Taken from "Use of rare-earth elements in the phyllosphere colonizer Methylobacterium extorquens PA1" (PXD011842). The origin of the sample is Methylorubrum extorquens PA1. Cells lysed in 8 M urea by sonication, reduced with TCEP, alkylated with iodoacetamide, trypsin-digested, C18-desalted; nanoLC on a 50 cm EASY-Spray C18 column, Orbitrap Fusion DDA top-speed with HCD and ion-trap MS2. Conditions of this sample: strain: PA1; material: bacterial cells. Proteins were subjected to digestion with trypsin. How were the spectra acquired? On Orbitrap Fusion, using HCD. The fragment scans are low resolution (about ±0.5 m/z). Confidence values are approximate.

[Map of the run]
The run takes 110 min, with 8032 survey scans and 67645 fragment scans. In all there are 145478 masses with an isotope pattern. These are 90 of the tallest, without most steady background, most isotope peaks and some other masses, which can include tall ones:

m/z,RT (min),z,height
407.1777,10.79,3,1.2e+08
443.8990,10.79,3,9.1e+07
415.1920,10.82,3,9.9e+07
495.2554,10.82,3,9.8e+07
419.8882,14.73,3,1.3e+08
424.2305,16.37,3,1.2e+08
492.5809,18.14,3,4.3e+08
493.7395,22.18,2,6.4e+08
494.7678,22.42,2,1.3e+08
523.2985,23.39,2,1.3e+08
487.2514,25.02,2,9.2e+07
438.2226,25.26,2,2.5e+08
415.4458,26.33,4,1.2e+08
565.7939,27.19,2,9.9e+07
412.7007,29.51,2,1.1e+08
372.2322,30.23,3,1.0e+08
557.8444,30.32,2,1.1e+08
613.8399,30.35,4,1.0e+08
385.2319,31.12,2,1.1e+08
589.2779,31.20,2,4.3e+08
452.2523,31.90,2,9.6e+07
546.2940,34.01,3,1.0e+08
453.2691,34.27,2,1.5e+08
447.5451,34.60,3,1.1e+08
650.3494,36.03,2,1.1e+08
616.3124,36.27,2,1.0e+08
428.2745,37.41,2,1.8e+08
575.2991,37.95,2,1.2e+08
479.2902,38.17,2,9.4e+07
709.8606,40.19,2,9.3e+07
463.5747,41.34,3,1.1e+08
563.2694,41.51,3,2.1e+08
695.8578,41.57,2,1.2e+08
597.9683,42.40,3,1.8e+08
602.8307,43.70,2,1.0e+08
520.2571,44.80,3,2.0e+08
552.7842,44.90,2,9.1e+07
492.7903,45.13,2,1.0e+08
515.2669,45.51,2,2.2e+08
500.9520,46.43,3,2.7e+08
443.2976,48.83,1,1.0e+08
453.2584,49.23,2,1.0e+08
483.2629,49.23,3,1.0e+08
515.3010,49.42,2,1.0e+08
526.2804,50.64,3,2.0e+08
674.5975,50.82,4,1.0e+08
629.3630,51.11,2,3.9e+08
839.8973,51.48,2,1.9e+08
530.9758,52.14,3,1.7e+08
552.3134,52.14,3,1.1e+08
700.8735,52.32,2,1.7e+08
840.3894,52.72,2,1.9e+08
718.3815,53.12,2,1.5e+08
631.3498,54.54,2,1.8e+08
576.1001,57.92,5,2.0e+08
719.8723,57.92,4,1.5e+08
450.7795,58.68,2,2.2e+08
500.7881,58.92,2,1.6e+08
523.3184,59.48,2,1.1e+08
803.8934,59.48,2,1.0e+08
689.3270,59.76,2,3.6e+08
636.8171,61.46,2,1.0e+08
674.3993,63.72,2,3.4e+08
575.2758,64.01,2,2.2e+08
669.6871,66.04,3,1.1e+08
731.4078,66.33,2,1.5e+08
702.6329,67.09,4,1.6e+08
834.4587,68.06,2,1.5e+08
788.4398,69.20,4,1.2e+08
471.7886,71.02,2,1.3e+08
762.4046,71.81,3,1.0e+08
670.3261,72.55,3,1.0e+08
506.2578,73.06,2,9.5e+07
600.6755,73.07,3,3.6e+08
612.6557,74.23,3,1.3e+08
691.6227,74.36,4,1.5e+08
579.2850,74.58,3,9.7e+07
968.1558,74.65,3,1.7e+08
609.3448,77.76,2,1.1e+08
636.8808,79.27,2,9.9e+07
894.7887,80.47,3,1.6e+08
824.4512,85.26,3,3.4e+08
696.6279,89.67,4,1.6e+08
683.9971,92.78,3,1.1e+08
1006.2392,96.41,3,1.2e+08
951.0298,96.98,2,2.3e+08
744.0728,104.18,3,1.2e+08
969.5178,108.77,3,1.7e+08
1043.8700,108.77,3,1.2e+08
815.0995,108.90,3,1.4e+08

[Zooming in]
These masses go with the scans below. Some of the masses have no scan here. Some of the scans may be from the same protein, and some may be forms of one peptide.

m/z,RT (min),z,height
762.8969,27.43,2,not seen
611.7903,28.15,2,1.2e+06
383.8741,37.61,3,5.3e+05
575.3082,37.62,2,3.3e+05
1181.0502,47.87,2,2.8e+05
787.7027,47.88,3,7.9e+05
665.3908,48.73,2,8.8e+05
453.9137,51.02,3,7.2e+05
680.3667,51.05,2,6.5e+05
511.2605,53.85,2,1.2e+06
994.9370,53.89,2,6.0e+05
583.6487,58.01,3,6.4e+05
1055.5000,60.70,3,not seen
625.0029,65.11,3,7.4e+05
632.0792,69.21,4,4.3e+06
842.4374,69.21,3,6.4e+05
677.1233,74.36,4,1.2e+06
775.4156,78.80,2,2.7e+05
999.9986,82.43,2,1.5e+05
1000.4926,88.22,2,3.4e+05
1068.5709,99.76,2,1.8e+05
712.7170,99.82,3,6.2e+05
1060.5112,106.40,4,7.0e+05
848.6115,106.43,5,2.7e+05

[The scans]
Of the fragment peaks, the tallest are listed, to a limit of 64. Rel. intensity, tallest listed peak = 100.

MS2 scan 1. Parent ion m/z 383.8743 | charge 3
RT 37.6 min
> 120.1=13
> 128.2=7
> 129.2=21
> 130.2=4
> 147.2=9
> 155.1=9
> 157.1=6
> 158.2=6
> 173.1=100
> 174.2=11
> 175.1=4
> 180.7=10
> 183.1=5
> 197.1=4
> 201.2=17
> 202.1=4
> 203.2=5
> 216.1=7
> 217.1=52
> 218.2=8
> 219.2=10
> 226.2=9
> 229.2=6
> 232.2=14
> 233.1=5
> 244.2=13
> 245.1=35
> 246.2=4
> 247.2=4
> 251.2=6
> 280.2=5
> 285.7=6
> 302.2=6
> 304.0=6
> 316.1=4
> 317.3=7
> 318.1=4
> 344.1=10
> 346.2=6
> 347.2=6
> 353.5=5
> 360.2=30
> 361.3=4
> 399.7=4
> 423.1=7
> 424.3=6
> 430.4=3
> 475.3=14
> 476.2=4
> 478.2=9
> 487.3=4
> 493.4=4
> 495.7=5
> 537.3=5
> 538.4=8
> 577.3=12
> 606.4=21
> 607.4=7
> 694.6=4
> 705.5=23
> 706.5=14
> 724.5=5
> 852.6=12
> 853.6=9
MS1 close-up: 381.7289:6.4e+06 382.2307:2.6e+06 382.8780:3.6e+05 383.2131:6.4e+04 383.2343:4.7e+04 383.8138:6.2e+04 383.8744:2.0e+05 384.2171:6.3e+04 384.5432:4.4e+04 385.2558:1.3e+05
Candidate sequences:
1. TVPFVMDGRK: 95%
From: tRNA pseudouridine synthase B (truB, A0AAX3W976, Methylorubrum extorquens)
Explained peaks:
173.1  a2
360.2  y3
705.5  y6
606.4  y5
129.2  y1-H2O
201.2  b2
475.3  y4
120.1  Imm-F
852.6  y7
180.7  y3++
147.2  y1
607.4  y5 iso1
183.1  b2-H2O
361.3  y3 iso1
476.2  y4 iso1

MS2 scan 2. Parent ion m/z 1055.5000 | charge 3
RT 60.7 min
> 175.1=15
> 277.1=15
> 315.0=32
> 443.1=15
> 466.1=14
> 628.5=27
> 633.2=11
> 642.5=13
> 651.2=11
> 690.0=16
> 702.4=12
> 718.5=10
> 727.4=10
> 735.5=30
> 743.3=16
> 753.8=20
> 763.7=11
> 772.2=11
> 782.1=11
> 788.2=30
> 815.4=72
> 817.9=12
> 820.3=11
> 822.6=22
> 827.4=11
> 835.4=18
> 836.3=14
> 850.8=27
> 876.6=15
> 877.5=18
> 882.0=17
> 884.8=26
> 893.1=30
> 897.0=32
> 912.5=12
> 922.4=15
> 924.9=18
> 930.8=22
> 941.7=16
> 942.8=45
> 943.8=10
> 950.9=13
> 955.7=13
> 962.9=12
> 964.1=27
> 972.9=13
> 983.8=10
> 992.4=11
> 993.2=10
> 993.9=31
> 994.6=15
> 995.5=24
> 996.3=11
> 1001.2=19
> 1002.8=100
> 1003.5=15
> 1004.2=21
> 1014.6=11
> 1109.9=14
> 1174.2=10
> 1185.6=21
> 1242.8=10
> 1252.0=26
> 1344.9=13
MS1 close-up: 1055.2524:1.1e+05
Candidate sequences:
1. FEVTWGVETDTDDAEGRPVETSDVRPTR: 90%
From: tRNA pseudouridine synthase B (truB, A0AAX3W976, Methylorubrum extorquens)
Explained peaks:
315.0  y5++
897.0  y24+++
893.1  y16++
735.5  y13++
628.5  y5
1252.0  y23++
1001.2  y18++
835.4  y15++
743.3  y6
175.1  y1
1003.5  b18++
994.6  b18-H2O++
277.1  b2
950.9  y17++
1344.9  y24++
702.4  b6-H2O

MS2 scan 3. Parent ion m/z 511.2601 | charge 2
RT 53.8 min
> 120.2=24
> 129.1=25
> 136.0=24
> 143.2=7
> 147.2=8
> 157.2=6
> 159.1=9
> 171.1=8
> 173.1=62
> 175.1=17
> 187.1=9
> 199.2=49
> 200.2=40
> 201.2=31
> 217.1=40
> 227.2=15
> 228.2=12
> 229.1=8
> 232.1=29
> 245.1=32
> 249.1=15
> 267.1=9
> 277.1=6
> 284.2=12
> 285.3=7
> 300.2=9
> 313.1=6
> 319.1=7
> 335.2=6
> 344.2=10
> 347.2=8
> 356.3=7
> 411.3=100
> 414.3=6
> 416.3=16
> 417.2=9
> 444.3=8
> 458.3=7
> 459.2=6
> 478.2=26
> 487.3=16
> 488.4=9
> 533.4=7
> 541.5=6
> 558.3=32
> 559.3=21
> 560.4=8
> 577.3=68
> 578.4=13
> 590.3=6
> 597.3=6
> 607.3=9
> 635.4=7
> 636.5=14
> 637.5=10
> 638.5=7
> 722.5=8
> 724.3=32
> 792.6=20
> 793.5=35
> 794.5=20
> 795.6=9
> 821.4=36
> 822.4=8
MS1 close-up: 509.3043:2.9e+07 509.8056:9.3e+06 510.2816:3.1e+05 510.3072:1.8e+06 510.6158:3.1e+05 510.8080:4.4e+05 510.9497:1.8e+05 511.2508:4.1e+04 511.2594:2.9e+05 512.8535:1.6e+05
Against scan 1, this peptide measures about 128.10 Da lighter. Moved by the same mass: that scan's y3 to 232.1 (y2 here), y4 to 347.2 (y3 here), y5 to 478.2 (y4 here), y6 to 577.3 (y5 here), y7 to 724.3 (y6 here).
Candidate sequences:
1. TVPFVMDGR: 99%
From: tRNA pseudouridine synthase B (truB, A0AAX3W976, Methylorubrum extorquens)
Explained peaks:
411.3  y7++
577.3  y5
173.1  a2
821.4  y7
724.3  y6
232.1  y2
478.2  y4
175.1  y1
578.4  y5 iso1
822.4  y7 iso1
347.2  y3
157.2  y1-H2O

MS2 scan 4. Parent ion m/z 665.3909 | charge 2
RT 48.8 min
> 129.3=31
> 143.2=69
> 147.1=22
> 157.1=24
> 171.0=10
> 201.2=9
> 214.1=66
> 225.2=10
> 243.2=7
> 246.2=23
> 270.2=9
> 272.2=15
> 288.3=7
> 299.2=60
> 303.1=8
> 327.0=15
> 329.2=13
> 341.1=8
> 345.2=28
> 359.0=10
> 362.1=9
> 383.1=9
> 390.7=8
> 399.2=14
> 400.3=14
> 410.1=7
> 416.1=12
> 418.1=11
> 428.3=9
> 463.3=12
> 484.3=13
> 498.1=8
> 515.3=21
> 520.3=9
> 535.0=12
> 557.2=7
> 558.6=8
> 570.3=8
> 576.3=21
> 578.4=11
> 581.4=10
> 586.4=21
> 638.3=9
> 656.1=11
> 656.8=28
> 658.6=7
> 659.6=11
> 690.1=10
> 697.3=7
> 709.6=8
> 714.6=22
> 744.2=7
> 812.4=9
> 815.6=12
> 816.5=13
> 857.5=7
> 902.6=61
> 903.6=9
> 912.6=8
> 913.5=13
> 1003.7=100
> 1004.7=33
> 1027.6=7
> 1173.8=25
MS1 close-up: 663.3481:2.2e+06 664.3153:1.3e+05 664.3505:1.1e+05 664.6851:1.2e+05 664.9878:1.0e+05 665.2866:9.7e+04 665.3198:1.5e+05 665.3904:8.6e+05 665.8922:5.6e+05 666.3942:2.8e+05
Candidate sequences:
1. GVGITSTQAVAVVK: 99%
From: tRNA pseudouridine synthase B (truB, A0AAX3W976, Methylorubrum extorquens)
Explained peaks:
1003.7  y10
214.1  b3
902.6  y9
299.2  a4
1004.7  y10 iso1
345.2  y3
157.1  b2
246.2  y2
147.1  y1
586.4  y6
515.3  b6 or y5
327.0  b4
400.3  a5
399.2  y4-NH3 or y8-H2O++
416.1  y4
815.6  y8
428.3  b5
903.6  y9 iso1
697.3  y7-NH3

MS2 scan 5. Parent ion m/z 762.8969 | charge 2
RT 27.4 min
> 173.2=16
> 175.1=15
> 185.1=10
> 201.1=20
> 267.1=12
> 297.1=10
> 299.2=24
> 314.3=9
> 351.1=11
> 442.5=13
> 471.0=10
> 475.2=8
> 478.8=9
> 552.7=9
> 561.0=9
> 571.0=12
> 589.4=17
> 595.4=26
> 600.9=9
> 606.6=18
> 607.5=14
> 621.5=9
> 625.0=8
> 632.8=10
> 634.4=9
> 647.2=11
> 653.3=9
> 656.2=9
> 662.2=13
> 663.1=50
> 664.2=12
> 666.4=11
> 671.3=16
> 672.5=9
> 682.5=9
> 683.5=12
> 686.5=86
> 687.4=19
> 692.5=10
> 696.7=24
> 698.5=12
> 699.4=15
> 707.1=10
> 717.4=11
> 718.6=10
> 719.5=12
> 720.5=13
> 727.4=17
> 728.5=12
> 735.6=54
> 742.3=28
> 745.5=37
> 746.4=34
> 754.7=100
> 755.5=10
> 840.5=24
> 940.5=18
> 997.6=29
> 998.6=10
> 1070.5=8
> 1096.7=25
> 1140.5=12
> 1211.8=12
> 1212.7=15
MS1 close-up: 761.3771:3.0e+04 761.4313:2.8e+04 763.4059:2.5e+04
Candidate sequences:
1. TVIAAEC(+57.02)GKGTYVR: 99%
From: tRNA pseudouridine synthase B (truB, A0AAX3W976, Methylorubrum extorquens)
Explained peaks:
663.1  y12++
745.5  b7
595.4  y5
201.1  b2
940.5  y8
727.4  b7-H2O
173.2  a2
175.1  y1
571.0  y10++
1211.8  y11
1140.5  y10
471.0  y8++
314.3  b3
1070.5  b11-H2O

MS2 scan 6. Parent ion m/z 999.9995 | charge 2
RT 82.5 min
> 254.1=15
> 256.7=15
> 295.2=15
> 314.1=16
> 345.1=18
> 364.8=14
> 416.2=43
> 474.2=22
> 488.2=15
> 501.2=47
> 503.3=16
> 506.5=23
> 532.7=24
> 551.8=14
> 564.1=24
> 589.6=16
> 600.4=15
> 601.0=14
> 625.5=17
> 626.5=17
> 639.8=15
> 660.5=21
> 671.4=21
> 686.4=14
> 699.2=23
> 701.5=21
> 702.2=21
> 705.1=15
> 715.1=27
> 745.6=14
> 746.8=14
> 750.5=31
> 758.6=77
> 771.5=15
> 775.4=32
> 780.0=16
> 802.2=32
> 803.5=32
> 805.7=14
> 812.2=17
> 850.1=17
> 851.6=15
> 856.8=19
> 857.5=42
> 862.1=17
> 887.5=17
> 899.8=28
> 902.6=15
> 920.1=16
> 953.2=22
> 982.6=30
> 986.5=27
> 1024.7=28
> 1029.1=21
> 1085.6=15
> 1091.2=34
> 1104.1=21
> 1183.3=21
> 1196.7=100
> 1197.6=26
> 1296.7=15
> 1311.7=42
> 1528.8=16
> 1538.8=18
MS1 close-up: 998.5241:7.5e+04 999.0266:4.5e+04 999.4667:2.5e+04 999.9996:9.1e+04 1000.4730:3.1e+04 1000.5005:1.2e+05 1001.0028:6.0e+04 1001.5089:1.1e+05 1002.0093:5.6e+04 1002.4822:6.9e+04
Candidate sequences:
1. AANGFGGLDPIEVGLSGPGDR: 99%
From: histidine kinase (cckA, A0A2N9ARD8, Methylorubrum extorquens)
Explained peaks:
1196.7  y12
758.6  y8
501.2  y5 or b6-NH3
1311.7  y13
857.5  y9
775.4  a9
803.5  b9
986.5  y10
1197.6  y12 iso1
671.4  b8-NH3
701.5  y7
1538.8  y16
314.1  b4

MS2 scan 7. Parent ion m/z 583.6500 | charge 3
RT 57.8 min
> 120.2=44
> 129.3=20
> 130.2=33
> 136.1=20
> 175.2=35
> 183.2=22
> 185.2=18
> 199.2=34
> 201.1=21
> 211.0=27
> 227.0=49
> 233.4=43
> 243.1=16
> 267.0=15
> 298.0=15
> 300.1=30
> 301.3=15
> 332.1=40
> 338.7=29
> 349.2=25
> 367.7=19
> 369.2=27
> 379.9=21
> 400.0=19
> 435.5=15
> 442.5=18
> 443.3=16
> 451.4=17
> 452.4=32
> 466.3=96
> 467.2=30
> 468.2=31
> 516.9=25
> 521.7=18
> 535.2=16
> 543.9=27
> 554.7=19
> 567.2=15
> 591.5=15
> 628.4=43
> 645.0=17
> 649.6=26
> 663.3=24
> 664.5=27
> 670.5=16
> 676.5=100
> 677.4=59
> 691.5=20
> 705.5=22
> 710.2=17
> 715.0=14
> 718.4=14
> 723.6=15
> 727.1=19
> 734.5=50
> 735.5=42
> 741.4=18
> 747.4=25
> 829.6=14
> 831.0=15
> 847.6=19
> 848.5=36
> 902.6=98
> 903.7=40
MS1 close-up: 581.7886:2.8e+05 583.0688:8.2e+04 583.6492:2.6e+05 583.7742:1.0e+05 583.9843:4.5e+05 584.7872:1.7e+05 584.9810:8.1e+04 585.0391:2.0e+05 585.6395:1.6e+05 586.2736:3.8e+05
Candidate sequences:
1. HEPGIEALPEPLPPPR: 99%
From: histidine kinase (cckA, A0A2N9ARD8, Methylorubrum extorquens)
Explained peaks:
676.5  y6
902.6  y8
466.3  y4
734.5  b7
903.7  y8 iso1
332.1  b6++
175.2  y1
467.2  y4 iso1
338.7  y6++
543.9  y10++
369.2  y3
663.3  b6
847.6  b8
185.2  y3++

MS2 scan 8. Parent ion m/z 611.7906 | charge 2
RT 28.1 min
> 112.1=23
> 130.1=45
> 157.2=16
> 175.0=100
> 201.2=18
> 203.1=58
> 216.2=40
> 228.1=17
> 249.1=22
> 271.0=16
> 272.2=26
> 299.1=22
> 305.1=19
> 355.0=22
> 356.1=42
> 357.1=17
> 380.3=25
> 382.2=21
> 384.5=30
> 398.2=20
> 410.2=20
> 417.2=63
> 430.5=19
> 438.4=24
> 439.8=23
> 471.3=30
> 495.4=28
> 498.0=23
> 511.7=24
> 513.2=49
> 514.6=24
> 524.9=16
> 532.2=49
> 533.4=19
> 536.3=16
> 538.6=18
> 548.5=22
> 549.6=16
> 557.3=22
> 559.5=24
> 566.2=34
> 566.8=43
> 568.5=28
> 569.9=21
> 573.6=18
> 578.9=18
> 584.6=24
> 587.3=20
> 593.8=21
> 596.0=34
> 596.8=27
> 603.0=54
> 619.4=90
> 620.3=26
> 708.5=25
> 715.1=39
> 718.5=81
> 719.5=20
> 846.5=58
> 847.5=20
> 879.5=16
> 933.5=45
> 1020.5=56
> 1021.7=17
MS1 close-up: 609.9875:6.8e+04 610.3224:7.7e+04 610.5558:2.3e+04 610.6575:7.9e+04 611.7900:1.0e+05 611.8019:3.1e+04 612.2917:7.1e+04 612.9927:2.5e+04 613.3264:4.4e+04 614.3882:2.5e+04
Candidate sequences:
1. MASSQVSDIER: 99%
From: Uncharacterized protein (BK022_08680, A0A1S1P6T7, Methylorubrum extorquens)
Explained peaks:
175.0  a2 or y1
619.4  y5
718.5  y6
417.2  y3
846.5  y7
203.1  b2
1020.5  y9
603.0  parent-H2O++
532.2  y4
933.5  y8
272.2  b3-H2O
620.3  y5 iso1
587.3  b6-NH3
847.5  y7 iso1
719.5  y6 iso1
533.4  y4 iso1
1021.7  y9 iso1
157.2  y1-H2O

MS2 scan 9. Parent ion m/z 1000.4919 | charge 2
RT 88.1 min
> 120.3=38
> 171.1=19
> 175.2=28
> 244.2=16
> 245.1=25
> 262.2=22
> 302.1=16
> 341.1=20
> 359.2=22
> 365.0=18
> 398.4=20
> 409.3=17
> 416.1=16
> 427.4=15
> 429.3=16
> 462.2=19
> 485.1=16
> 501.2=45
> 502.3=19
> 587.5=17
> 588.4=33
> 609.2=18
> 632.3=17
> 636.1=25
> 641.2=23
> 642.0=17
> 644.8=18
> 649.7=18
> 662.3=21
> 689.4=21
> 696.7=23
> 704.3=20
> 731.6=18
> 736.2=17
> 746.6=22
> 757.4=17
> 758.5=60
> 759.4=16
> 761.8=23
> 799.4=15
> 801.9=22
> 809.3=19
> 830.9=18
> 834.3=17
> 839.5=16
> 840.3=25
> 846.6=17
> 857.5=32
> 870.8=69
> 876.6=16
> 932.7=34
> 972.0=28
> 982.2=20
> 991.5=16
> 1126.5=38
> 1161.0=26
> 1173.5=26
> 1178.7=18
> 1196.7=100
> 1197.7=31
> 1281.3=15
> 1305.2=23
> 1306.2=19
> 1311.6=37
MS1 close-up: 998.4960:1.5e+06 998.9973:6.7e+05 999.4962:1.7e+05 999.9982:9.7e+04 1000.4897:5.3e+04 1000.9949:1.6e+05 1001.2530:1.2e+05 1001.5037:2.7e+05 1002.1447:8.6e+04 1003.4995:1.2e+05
Against scan 6, this peptide measures about 0.98 Da heavier. Recurring here: that scan's y8, y9, y12 and y13.
Candidate sequences:
1. AAN(+0.98)GFGGLDPIEVGLSGPGDR: 85%
2. anything else: 15%
From: histidine kinase (cckA, A0A2N9ARD8, Methylorubrum extorquens)
Explained peaks:
1196.7  y12
758.5  y8
501.2  y5
120.3  Imm-F
1126.5  b12-NH3
1311.6  y13
588.4  y6
857.5  y9
1197.7  y12 iso1
175.2  y1
689.4  b8
462.2  b5
1178.7  y12-H2O
759.4  y8 iso1
839.5  y9-H2O
991.5  parent-H2O++

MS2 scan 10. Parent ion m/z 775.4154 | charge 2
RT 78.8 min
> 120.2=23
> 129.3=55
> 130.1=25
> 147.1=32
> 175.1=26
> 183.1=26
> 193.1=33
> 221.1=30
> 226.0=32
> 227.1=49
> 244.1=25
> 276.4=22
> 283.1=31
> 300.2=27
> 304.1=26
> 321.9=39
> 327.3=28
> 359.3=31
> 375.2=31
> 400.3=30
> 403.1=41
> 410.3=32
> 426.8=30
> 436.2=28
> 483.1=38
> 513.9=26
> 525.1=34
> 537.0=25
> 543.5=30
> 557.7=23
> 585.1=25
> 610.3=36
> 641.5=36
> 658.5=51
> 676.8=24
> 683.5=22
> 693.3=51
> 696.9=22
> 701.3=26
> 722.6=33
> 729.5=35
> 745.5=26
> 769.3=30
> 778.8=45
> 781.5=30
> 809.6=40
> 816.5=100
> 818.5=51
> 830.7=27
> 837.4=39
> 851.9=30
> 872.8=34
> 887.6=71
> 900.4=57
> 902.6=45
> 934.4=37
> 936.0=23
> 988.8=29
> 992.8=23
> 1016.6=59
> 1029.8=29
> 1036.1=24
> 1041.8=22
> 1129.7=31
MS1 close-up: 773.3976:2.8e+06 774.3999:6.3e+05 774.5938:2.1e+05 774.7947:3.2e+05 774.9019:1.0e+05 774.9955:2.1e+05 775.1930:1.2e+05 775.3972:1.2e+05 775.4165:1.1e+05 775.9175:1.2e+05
Candidate sequences:
1. GYTVLEAASGIEALR: 99%
From: histidine kinase (cckA, A0A2N9ARD8, Methylorubrum extorquens)
Explained peaks:
816.5  y8
887.6  y9
1016.6  y10
658.5  y6
193.1  a2
359.3  y3
1129.7  y11
221.1  b2
175.1  y1
745.5  y7

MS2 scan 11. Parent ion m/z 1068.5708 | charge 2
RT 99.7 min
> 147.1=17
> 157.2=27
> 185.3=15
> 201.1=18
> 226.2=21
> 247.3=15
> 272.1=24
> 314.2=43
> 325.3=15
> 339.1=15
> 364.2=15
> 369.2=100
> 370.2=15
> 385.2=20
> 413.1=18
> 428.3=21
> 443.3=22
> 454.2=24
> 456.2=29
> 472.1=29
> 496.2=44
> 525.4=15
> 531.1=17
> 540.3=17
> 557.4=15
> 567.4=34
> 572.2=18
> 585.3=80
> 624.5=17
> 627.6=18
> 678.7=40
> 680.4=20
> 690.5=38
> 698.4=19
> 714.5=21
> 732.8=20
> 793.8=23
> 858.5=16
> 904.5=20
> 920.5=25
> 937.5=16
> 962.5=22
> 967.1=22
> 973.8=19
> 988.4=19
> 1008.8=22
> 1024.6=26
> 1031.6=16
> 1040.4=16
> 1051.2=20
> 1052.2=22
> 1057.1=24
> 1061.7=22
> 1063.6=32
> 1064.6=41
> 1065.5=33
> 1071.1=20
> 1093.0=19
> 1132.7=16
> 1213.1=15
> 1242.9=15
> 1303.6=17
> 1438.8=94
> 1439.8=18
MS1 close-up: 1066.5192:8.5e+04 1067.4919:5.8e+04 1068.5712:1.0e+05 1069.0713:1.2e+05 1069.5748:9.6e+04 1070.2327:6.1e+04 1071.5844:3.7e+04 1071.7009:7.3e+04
Candidate sequences:
1. EALEAALPAFVGEIEQVPPR: 90%
From: tRNA pseudouridine synthase B (truB, A0AAX3W976, Methylorubrum extorquens)
Explained peaks:
369.2  y3
1438.8  y13
585.3  b6
496.2  b5-H2O
314.2  b3
567.4  b6-H2O
157.2  y1-H2O
1024.6  y9
272.1  y2
443.3  b4
680.4  b7-H2O
698.4  b7
1439.8  y13 iso1
201.1  b2
370.2  y3 iso1

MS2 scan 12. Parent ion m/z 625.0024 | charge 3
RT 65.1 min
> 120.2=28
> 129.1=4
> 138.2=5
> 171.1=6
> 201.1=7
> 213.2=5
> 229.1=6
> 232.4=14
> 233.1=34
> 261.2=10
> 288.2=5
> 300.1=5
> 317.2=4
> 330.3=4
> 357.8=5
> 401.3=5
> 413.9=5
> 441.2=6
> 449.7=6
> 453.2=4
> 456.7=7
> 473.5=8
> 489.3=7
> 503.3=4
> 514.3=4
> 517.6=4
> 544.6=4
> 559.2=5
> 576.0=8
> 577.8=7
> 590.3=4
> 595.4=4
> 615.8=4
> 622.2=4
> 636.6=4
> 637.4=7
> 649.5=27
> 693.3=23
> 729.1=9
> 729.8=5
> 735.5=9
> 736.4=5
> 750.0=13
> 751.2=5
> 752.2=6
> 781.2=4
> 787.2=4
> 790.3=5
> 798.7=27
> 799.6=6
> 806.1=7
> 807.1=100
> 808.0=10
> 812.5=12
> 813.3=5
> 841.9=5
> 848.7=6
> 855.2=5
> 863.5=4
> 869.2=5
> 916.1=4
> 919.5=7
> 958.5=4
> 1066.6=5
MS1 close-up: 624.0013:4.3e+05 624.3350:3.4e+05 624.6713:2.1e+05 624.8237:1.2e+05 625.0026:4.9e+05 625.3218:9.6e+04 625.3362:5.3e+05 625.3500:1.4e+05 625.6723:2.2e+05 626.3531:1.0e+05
Candidate sequences:
1. FLNNSPIAIATLDRDGR: 99%
From: histidine kinase (cckA, A0A2N9ARD8, Methylorubrum extorquens)
Explained peaks:
807.1  y15++
233.1  a2
120.2  Imm-F
649.5  y12++
693.3  y13++
232.4  y2
750.0  y14++
812.5  b15-H2O++
261.2  b2
489.3  b4
544.6  y10++
503.3  y4
863.5  y16++

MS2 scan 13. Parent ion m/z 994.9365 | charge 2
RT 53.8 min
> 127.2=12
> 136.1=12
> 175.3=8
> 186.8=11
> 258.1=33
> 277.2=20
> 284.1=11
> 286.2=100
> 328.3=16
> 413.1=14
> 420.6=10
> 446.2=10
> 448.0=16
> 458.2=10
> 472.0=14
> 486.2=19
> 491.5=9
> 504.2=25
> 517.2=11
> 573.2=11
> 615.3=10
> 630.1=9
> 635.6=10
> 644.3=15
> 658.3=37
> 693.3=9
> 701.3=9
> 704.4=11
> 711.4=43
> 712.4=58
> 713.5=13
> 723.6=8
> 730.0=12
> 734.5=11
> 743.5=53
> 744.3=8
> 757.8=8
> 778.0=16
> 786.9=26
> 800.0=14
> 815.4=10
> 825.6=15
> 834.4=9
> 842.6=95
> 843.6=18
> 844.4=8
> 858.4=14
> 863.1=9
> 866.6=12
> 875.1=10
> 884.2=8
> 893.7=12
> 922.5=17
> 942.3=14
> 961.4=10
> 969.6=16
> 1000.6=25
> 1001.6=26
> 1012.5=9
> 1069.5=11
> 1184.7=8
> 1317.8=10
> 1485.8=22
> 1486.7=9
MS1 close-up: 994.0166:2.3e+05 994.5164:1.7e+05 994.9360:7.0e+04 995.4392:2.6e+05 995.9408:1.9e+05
Candidate sequences:
1. VWMSPADSDGTPSPDAEAR: 99%
From: histidine kinase (cckA, A0A2N9ARD8, Methylorubrum extorquens)
Explained peaks:
286.2  b2
842.6  y8
743.5  y15++
658.3  y6
258.1  a2
786.9  y16++
1000.6  y10
504.2  b4
1485.8  y15
486.2  b4-H2O
843.6  y8 iso1
644.3  a6
573.2  a5
446.2  y4
1486.7  y15 iso1
175.3  y1

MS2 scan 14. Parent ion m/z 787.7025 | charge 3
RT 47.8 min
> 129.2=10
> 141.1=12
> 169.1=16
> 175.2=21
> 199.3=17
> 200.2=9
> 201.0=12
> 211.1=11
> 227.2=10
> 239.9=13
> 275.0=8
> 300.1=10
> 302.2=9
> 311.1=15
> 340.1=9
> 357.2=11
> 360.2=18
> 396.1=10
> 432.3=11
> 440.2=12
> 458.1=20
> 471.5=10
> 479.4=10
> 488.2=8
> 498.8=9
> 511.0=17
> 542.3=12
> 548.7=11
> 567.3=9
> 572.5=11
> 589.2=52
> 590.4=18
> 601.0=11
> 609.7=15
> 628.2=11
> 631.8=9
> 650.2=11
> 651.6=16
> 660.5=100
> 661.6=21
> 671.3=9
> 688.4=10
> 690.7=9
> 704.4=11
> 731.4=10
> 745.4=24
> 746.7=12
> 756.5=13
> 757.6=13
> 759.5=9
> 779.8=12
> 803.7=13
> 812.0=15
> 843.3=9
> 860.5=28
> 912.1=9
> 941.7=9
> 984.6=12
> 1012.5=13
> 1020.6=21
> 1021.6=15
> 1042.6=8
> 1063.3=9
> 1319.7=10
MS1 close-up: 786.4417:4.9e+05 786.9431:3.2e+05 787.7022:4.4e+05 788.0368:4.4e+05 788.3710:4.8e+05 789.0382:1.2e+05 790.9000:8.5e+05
Candidate sequences:
1. EVGATAQVAGGTPAMC(+57.02)DGVTQGQR: 99%
From: Phosphogluconate dehydratase (edd, A0AAX3WNH0, Methylorubrum extorquens)
Explained peaks:
660.5  y12++
589.2  y5
860.5  y8
745.4  y7
175.2  y1
1020.6  y9
360.2  y3
1021.6  y9 iso1
756.5  b8
803.7  y16++
440.2  b5-H2O
211.1  b2-H2O
357.2  b4
1319.7  y12
688.4  y6
941.7  b11
671.3  b15++ or y6-NH3
488.2  y4
1042.6  b12

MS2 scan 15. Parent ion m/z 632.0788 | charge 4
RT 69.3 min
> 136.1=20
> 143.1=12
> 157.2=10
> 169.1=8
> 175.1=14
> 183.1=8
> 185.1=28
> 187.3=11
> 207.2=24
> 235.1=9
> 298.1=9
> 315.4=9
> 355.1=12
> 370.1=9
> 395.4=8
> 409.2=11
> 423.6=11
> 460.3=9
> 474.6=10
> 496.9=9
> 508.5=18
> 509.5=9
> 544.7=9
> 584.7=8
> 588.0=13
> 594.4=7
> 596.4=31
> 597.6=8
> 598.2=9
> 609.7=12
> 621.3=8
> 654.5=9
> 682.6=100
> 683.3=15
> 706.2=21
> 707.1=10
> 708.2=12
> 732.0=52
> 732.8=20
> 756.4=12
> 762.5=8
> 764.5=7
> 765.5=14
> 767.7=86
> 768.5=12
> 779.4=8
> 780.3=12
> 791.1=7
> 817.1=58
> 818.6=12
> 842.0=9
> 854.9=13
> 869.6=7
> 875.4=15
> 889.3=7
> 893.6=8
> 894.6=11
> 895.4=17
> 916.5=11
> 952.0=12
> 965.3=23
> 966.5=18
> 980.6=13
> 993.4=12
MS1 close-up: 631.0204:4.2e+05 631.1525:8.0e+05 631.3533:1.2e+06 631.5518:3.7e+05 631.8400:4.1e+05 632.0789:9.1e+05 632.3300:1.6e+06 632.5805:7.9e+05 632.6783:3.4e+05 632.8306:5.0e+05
Candidate sequences:
1. AYATC(+57.02)GGVLVAVGDVERGELVPHR: 99%
From: tRNA pseudouridine synthase B (truB, A0AAX3W976, Methylorubrum extorquens)
Explained peaks:
682.6  y12++
767.7  y14++
817.1  y15++
732.0  y13++
596.4  y10++
136.1  Imm-Y
508.5  y4
875.4  b9-H2O
175.1  y1
780.3  b8
952.0  y18++
409.2  y3
235.1  b2
893.6  b9
621.3  y5
764.5  y22+++

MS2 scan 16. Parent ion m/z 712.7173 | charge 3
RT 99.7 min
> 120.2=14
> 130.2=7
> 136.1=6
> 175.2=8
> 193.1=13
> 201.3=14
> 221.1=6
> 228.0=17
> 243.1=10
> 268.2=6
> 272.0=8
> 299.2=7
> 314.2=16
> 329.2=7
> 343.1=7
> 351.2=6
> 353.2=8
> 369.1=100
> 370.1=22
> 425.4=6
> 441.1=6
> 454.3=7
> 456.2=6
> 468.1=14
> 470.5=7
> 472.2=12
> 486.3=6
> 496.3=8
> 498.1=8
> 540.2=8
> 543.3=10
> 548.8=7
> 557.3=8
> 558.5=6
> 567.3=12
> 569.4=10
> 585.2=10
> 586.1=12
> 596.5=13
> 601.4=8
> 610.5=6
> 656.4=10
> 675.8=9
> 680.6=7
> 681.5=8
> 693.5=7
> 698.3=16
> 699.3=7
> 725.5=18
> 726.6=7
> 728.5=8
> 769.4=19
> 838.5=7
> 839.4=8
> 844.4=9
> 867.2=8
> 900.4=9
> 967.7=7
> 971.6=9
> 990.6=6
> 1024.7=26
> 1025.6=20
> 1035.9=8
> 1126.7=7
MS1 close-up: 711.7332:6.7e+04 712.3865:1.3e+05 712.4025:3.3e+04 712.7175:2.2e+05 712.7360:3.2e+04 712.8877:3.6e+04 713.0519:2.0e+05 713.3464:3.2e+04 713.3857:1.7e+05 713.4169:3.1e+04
The same neutral mass as scan 11, in a different charge state and at about the same time. Shared peaks include that scan's b2, b3, b7, y2, y3 and y9.
Candidate sequences:
1. EALEAALPAFVGEIEQVPPR: 99%
From: tRNA pseudouridine synthase B (truB, A0AAX3W976, Methylorubrum extorquens)
Explained peaks:
369.1  y3
1024.7  y9
370.1  y3 iso1
1025.6  y9 iso1
725.5  y6
698.3  b7
314.2  b3
468.1  y4
120.2  Imm-F
201.3  b2
596.5  y5
567.3  b6-H2O
585.2  b6 or b12++
557.3  b11++ or a6
272.0  y2
496.3  b5-H2O
175.2  y1
726.6  y6 iso1
967.7  y8
699.3  b7 iso1
486.3  a5
351.2  y3-H2O

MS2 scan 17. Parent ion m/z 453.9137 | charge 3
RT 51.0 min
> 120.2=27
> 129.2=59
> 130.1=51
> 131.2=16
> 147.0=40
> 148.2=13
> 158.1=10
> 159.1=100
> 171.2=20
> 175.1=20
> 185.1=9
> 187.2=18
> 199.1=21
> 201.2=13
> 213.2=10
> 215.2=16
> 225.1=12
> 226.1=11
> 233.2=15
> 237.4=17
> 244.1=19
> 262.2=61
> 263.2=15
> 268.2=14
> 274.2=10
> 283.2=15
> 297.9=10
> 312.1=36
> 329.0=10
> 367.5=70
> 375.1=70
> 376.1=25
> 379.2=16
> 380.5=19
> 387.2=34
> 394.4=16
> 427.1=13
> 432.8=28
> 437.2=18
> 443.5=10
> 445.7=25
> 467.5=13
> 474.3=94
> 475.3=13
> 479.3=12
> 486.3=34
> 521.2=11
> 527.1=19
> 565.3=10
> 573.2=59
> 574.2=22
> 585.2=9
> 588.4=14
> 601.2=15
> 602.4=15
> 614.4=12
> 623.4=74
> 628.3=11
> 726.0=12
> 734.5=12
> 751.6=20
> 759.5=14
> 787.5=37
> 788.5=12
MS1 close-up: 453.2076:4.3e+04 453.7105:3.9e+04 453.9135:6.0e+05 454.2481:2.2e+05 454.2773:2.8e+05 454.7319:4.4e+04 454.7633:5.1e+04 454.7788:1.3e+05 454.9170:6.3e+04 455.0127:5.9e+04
Candidate sequences:
1. KNDVSGWVVLDK: 99%
From: tRNA pseudouridine synthase B (truB, A0AAX3W976, Methylorubrum extorquens)
Explained peaks:
159.1  Imm-W
474.3  y4
375.1  y3
262.2  y2
573.2  y5
129.2  y1-H2O
147.0  y1
787.5  b7
376.1  y3 iso1
574.2  y5 iso1
244.1  y2-H2O
380.5  y6++
215.2  a2
394.4  b7++
601.2  b6
759.5  y6
475.3  y4 iso1
225.1  b2-H2O
788.5  b7 iso1

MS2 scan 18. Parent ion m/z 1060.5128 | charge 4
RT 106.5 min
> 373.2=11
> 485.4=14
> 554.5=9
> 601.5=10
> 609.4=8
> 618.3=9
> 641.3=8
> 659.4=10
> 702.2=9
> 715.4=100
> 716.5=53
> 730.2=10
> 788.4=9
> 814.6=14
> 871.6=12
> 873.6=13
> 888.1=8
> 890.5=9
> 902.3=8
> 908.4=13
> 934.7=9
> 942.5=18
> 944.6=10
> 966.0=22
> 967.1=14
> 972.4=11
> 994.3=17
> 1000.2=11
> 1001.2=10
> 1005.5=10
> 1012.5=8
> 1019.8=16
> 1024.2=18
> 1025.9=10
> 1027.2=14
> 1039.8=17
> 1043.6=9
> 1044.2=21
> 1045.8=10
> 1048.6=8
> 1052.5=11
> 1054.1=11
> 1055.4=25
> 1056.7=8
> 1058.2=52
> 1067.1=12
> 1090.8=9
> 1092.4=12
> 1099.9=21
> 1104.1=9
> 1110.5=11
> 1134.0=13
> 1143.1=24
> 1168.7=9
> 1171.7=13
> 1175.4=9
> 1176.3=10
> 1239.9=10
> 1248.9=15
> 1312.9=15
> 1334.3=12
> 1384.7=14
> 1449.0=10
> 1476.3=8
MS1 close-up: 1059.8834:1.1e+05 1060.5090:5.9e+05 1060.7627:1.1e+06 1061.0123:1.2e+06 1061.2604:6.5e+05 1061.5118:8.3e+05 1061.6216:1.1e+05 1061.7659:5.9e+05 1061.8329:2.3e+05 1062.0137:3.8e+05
Candidate sequences:
1. VGPFEEAAAC(+57.02)SVATLEESTEMHLHAVETALDEVPSVAVSR: 90%
From: tRNA pseudouridine synthase B (truB, A0AAX3W976, Methylorubrum extorquens)
Explained peaks:
715.4  y7
716.5  y7 iso1
814.6  y8
1171.7  y11
1449.0  b27++
730.2  b7
659.4  b6
1239.9  y23++
618.3  y6
890.5  y17++ or b25+++
641.3  b6-H2O

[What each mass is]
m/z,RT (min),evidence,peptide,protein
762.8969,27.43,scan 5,TVIAAEC(+57.02)GKGTYVR,truB
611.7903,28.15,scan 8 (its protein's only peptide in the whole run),MASSQVSDIER,Uncharacterized protein (A0A1S1P6T7) (rests on one peptide)
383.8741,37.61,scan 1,TVPFVMDGRK,truB
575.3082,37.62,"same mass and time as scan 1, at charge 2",TVPFVMDGRK,truB
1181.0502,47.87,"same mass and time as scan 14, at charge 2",EVGATAQVAGGTPAMC(+57.02)DGVTQGQR,edd
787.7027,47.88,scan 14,EVGATAQVAGGTPAMC(+57.02)DGVTQGQR,edd
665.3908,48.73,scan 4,GVGITSTQAVAVVK,truB
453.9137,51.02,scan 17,KNDVSGWVVLDK,truB
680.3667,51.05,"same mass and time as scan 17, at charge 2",KNDVSGWVVLDK,truB
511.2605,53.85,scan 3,TVPFVMDGR,truB
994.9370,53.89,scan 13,VWMSPADSDGTPSPDAEAR,cckA
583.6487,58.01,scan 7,HEPGIEALPEPLPPPR,cckA
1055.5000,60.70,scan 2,FEVTWGVETDTDDAEGRPVETSDVRPTR,truB
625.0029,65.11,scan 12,FLNNSPIAIATLDRDGR,cckA
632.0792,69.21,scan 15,AYATC(+57.02)GGVLVAVGDVERGELVPHR,truB
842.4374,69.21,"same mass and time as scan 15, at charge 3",AYATC(+57.02)GGVLVAVGDVERGELVPHR,truB
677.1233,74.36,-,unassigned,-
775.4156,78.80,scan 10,GYTVLEAASGIEALR,cckA
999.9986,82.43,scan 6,AANGFGGLDPIEVGLSGPGDR,cckA
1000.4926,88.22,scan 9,AAN(+0.98)GFGGLDPIEVGLSGPGDR,cckA
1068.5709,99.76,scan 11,EALEAALPAFVGEIEQVPPR,truB
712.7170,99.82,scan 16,EALEAALPAFVGEIEQVPPR,truB
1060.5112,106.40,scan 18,VGPFEEAAAC(+57.02)SVATLEESTEMHLHAVETALDEVPSVAVSR,truB
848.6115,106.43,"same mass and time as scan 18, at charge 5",VGPFEEAAAC(+57.02)SVATLEESTEMHLHAVETALDEVPSVAVSR,truB

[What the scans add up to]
- Scans 1, 2, 3, 4, 5, 11, 15, 16, 17 and 18: 9 peptides of tRNA pseudouridine synthase B (truB, A0AAX3W976, Methylorubrum extorquens). These scans cover residues 45-70, 102-111, 115-162, 205-218, 242-281 and 306-329 of its 341 residues.
- Scans 6, 7, 9, 10, 12 and 13: 5 peptides of histidine kinase (cckA, A0A2N9ARD8, Methylorubrum extorquens). These scans cover residues 230-246, 297-317, 321-339, 600-615 and 692-706 of its 788 residues.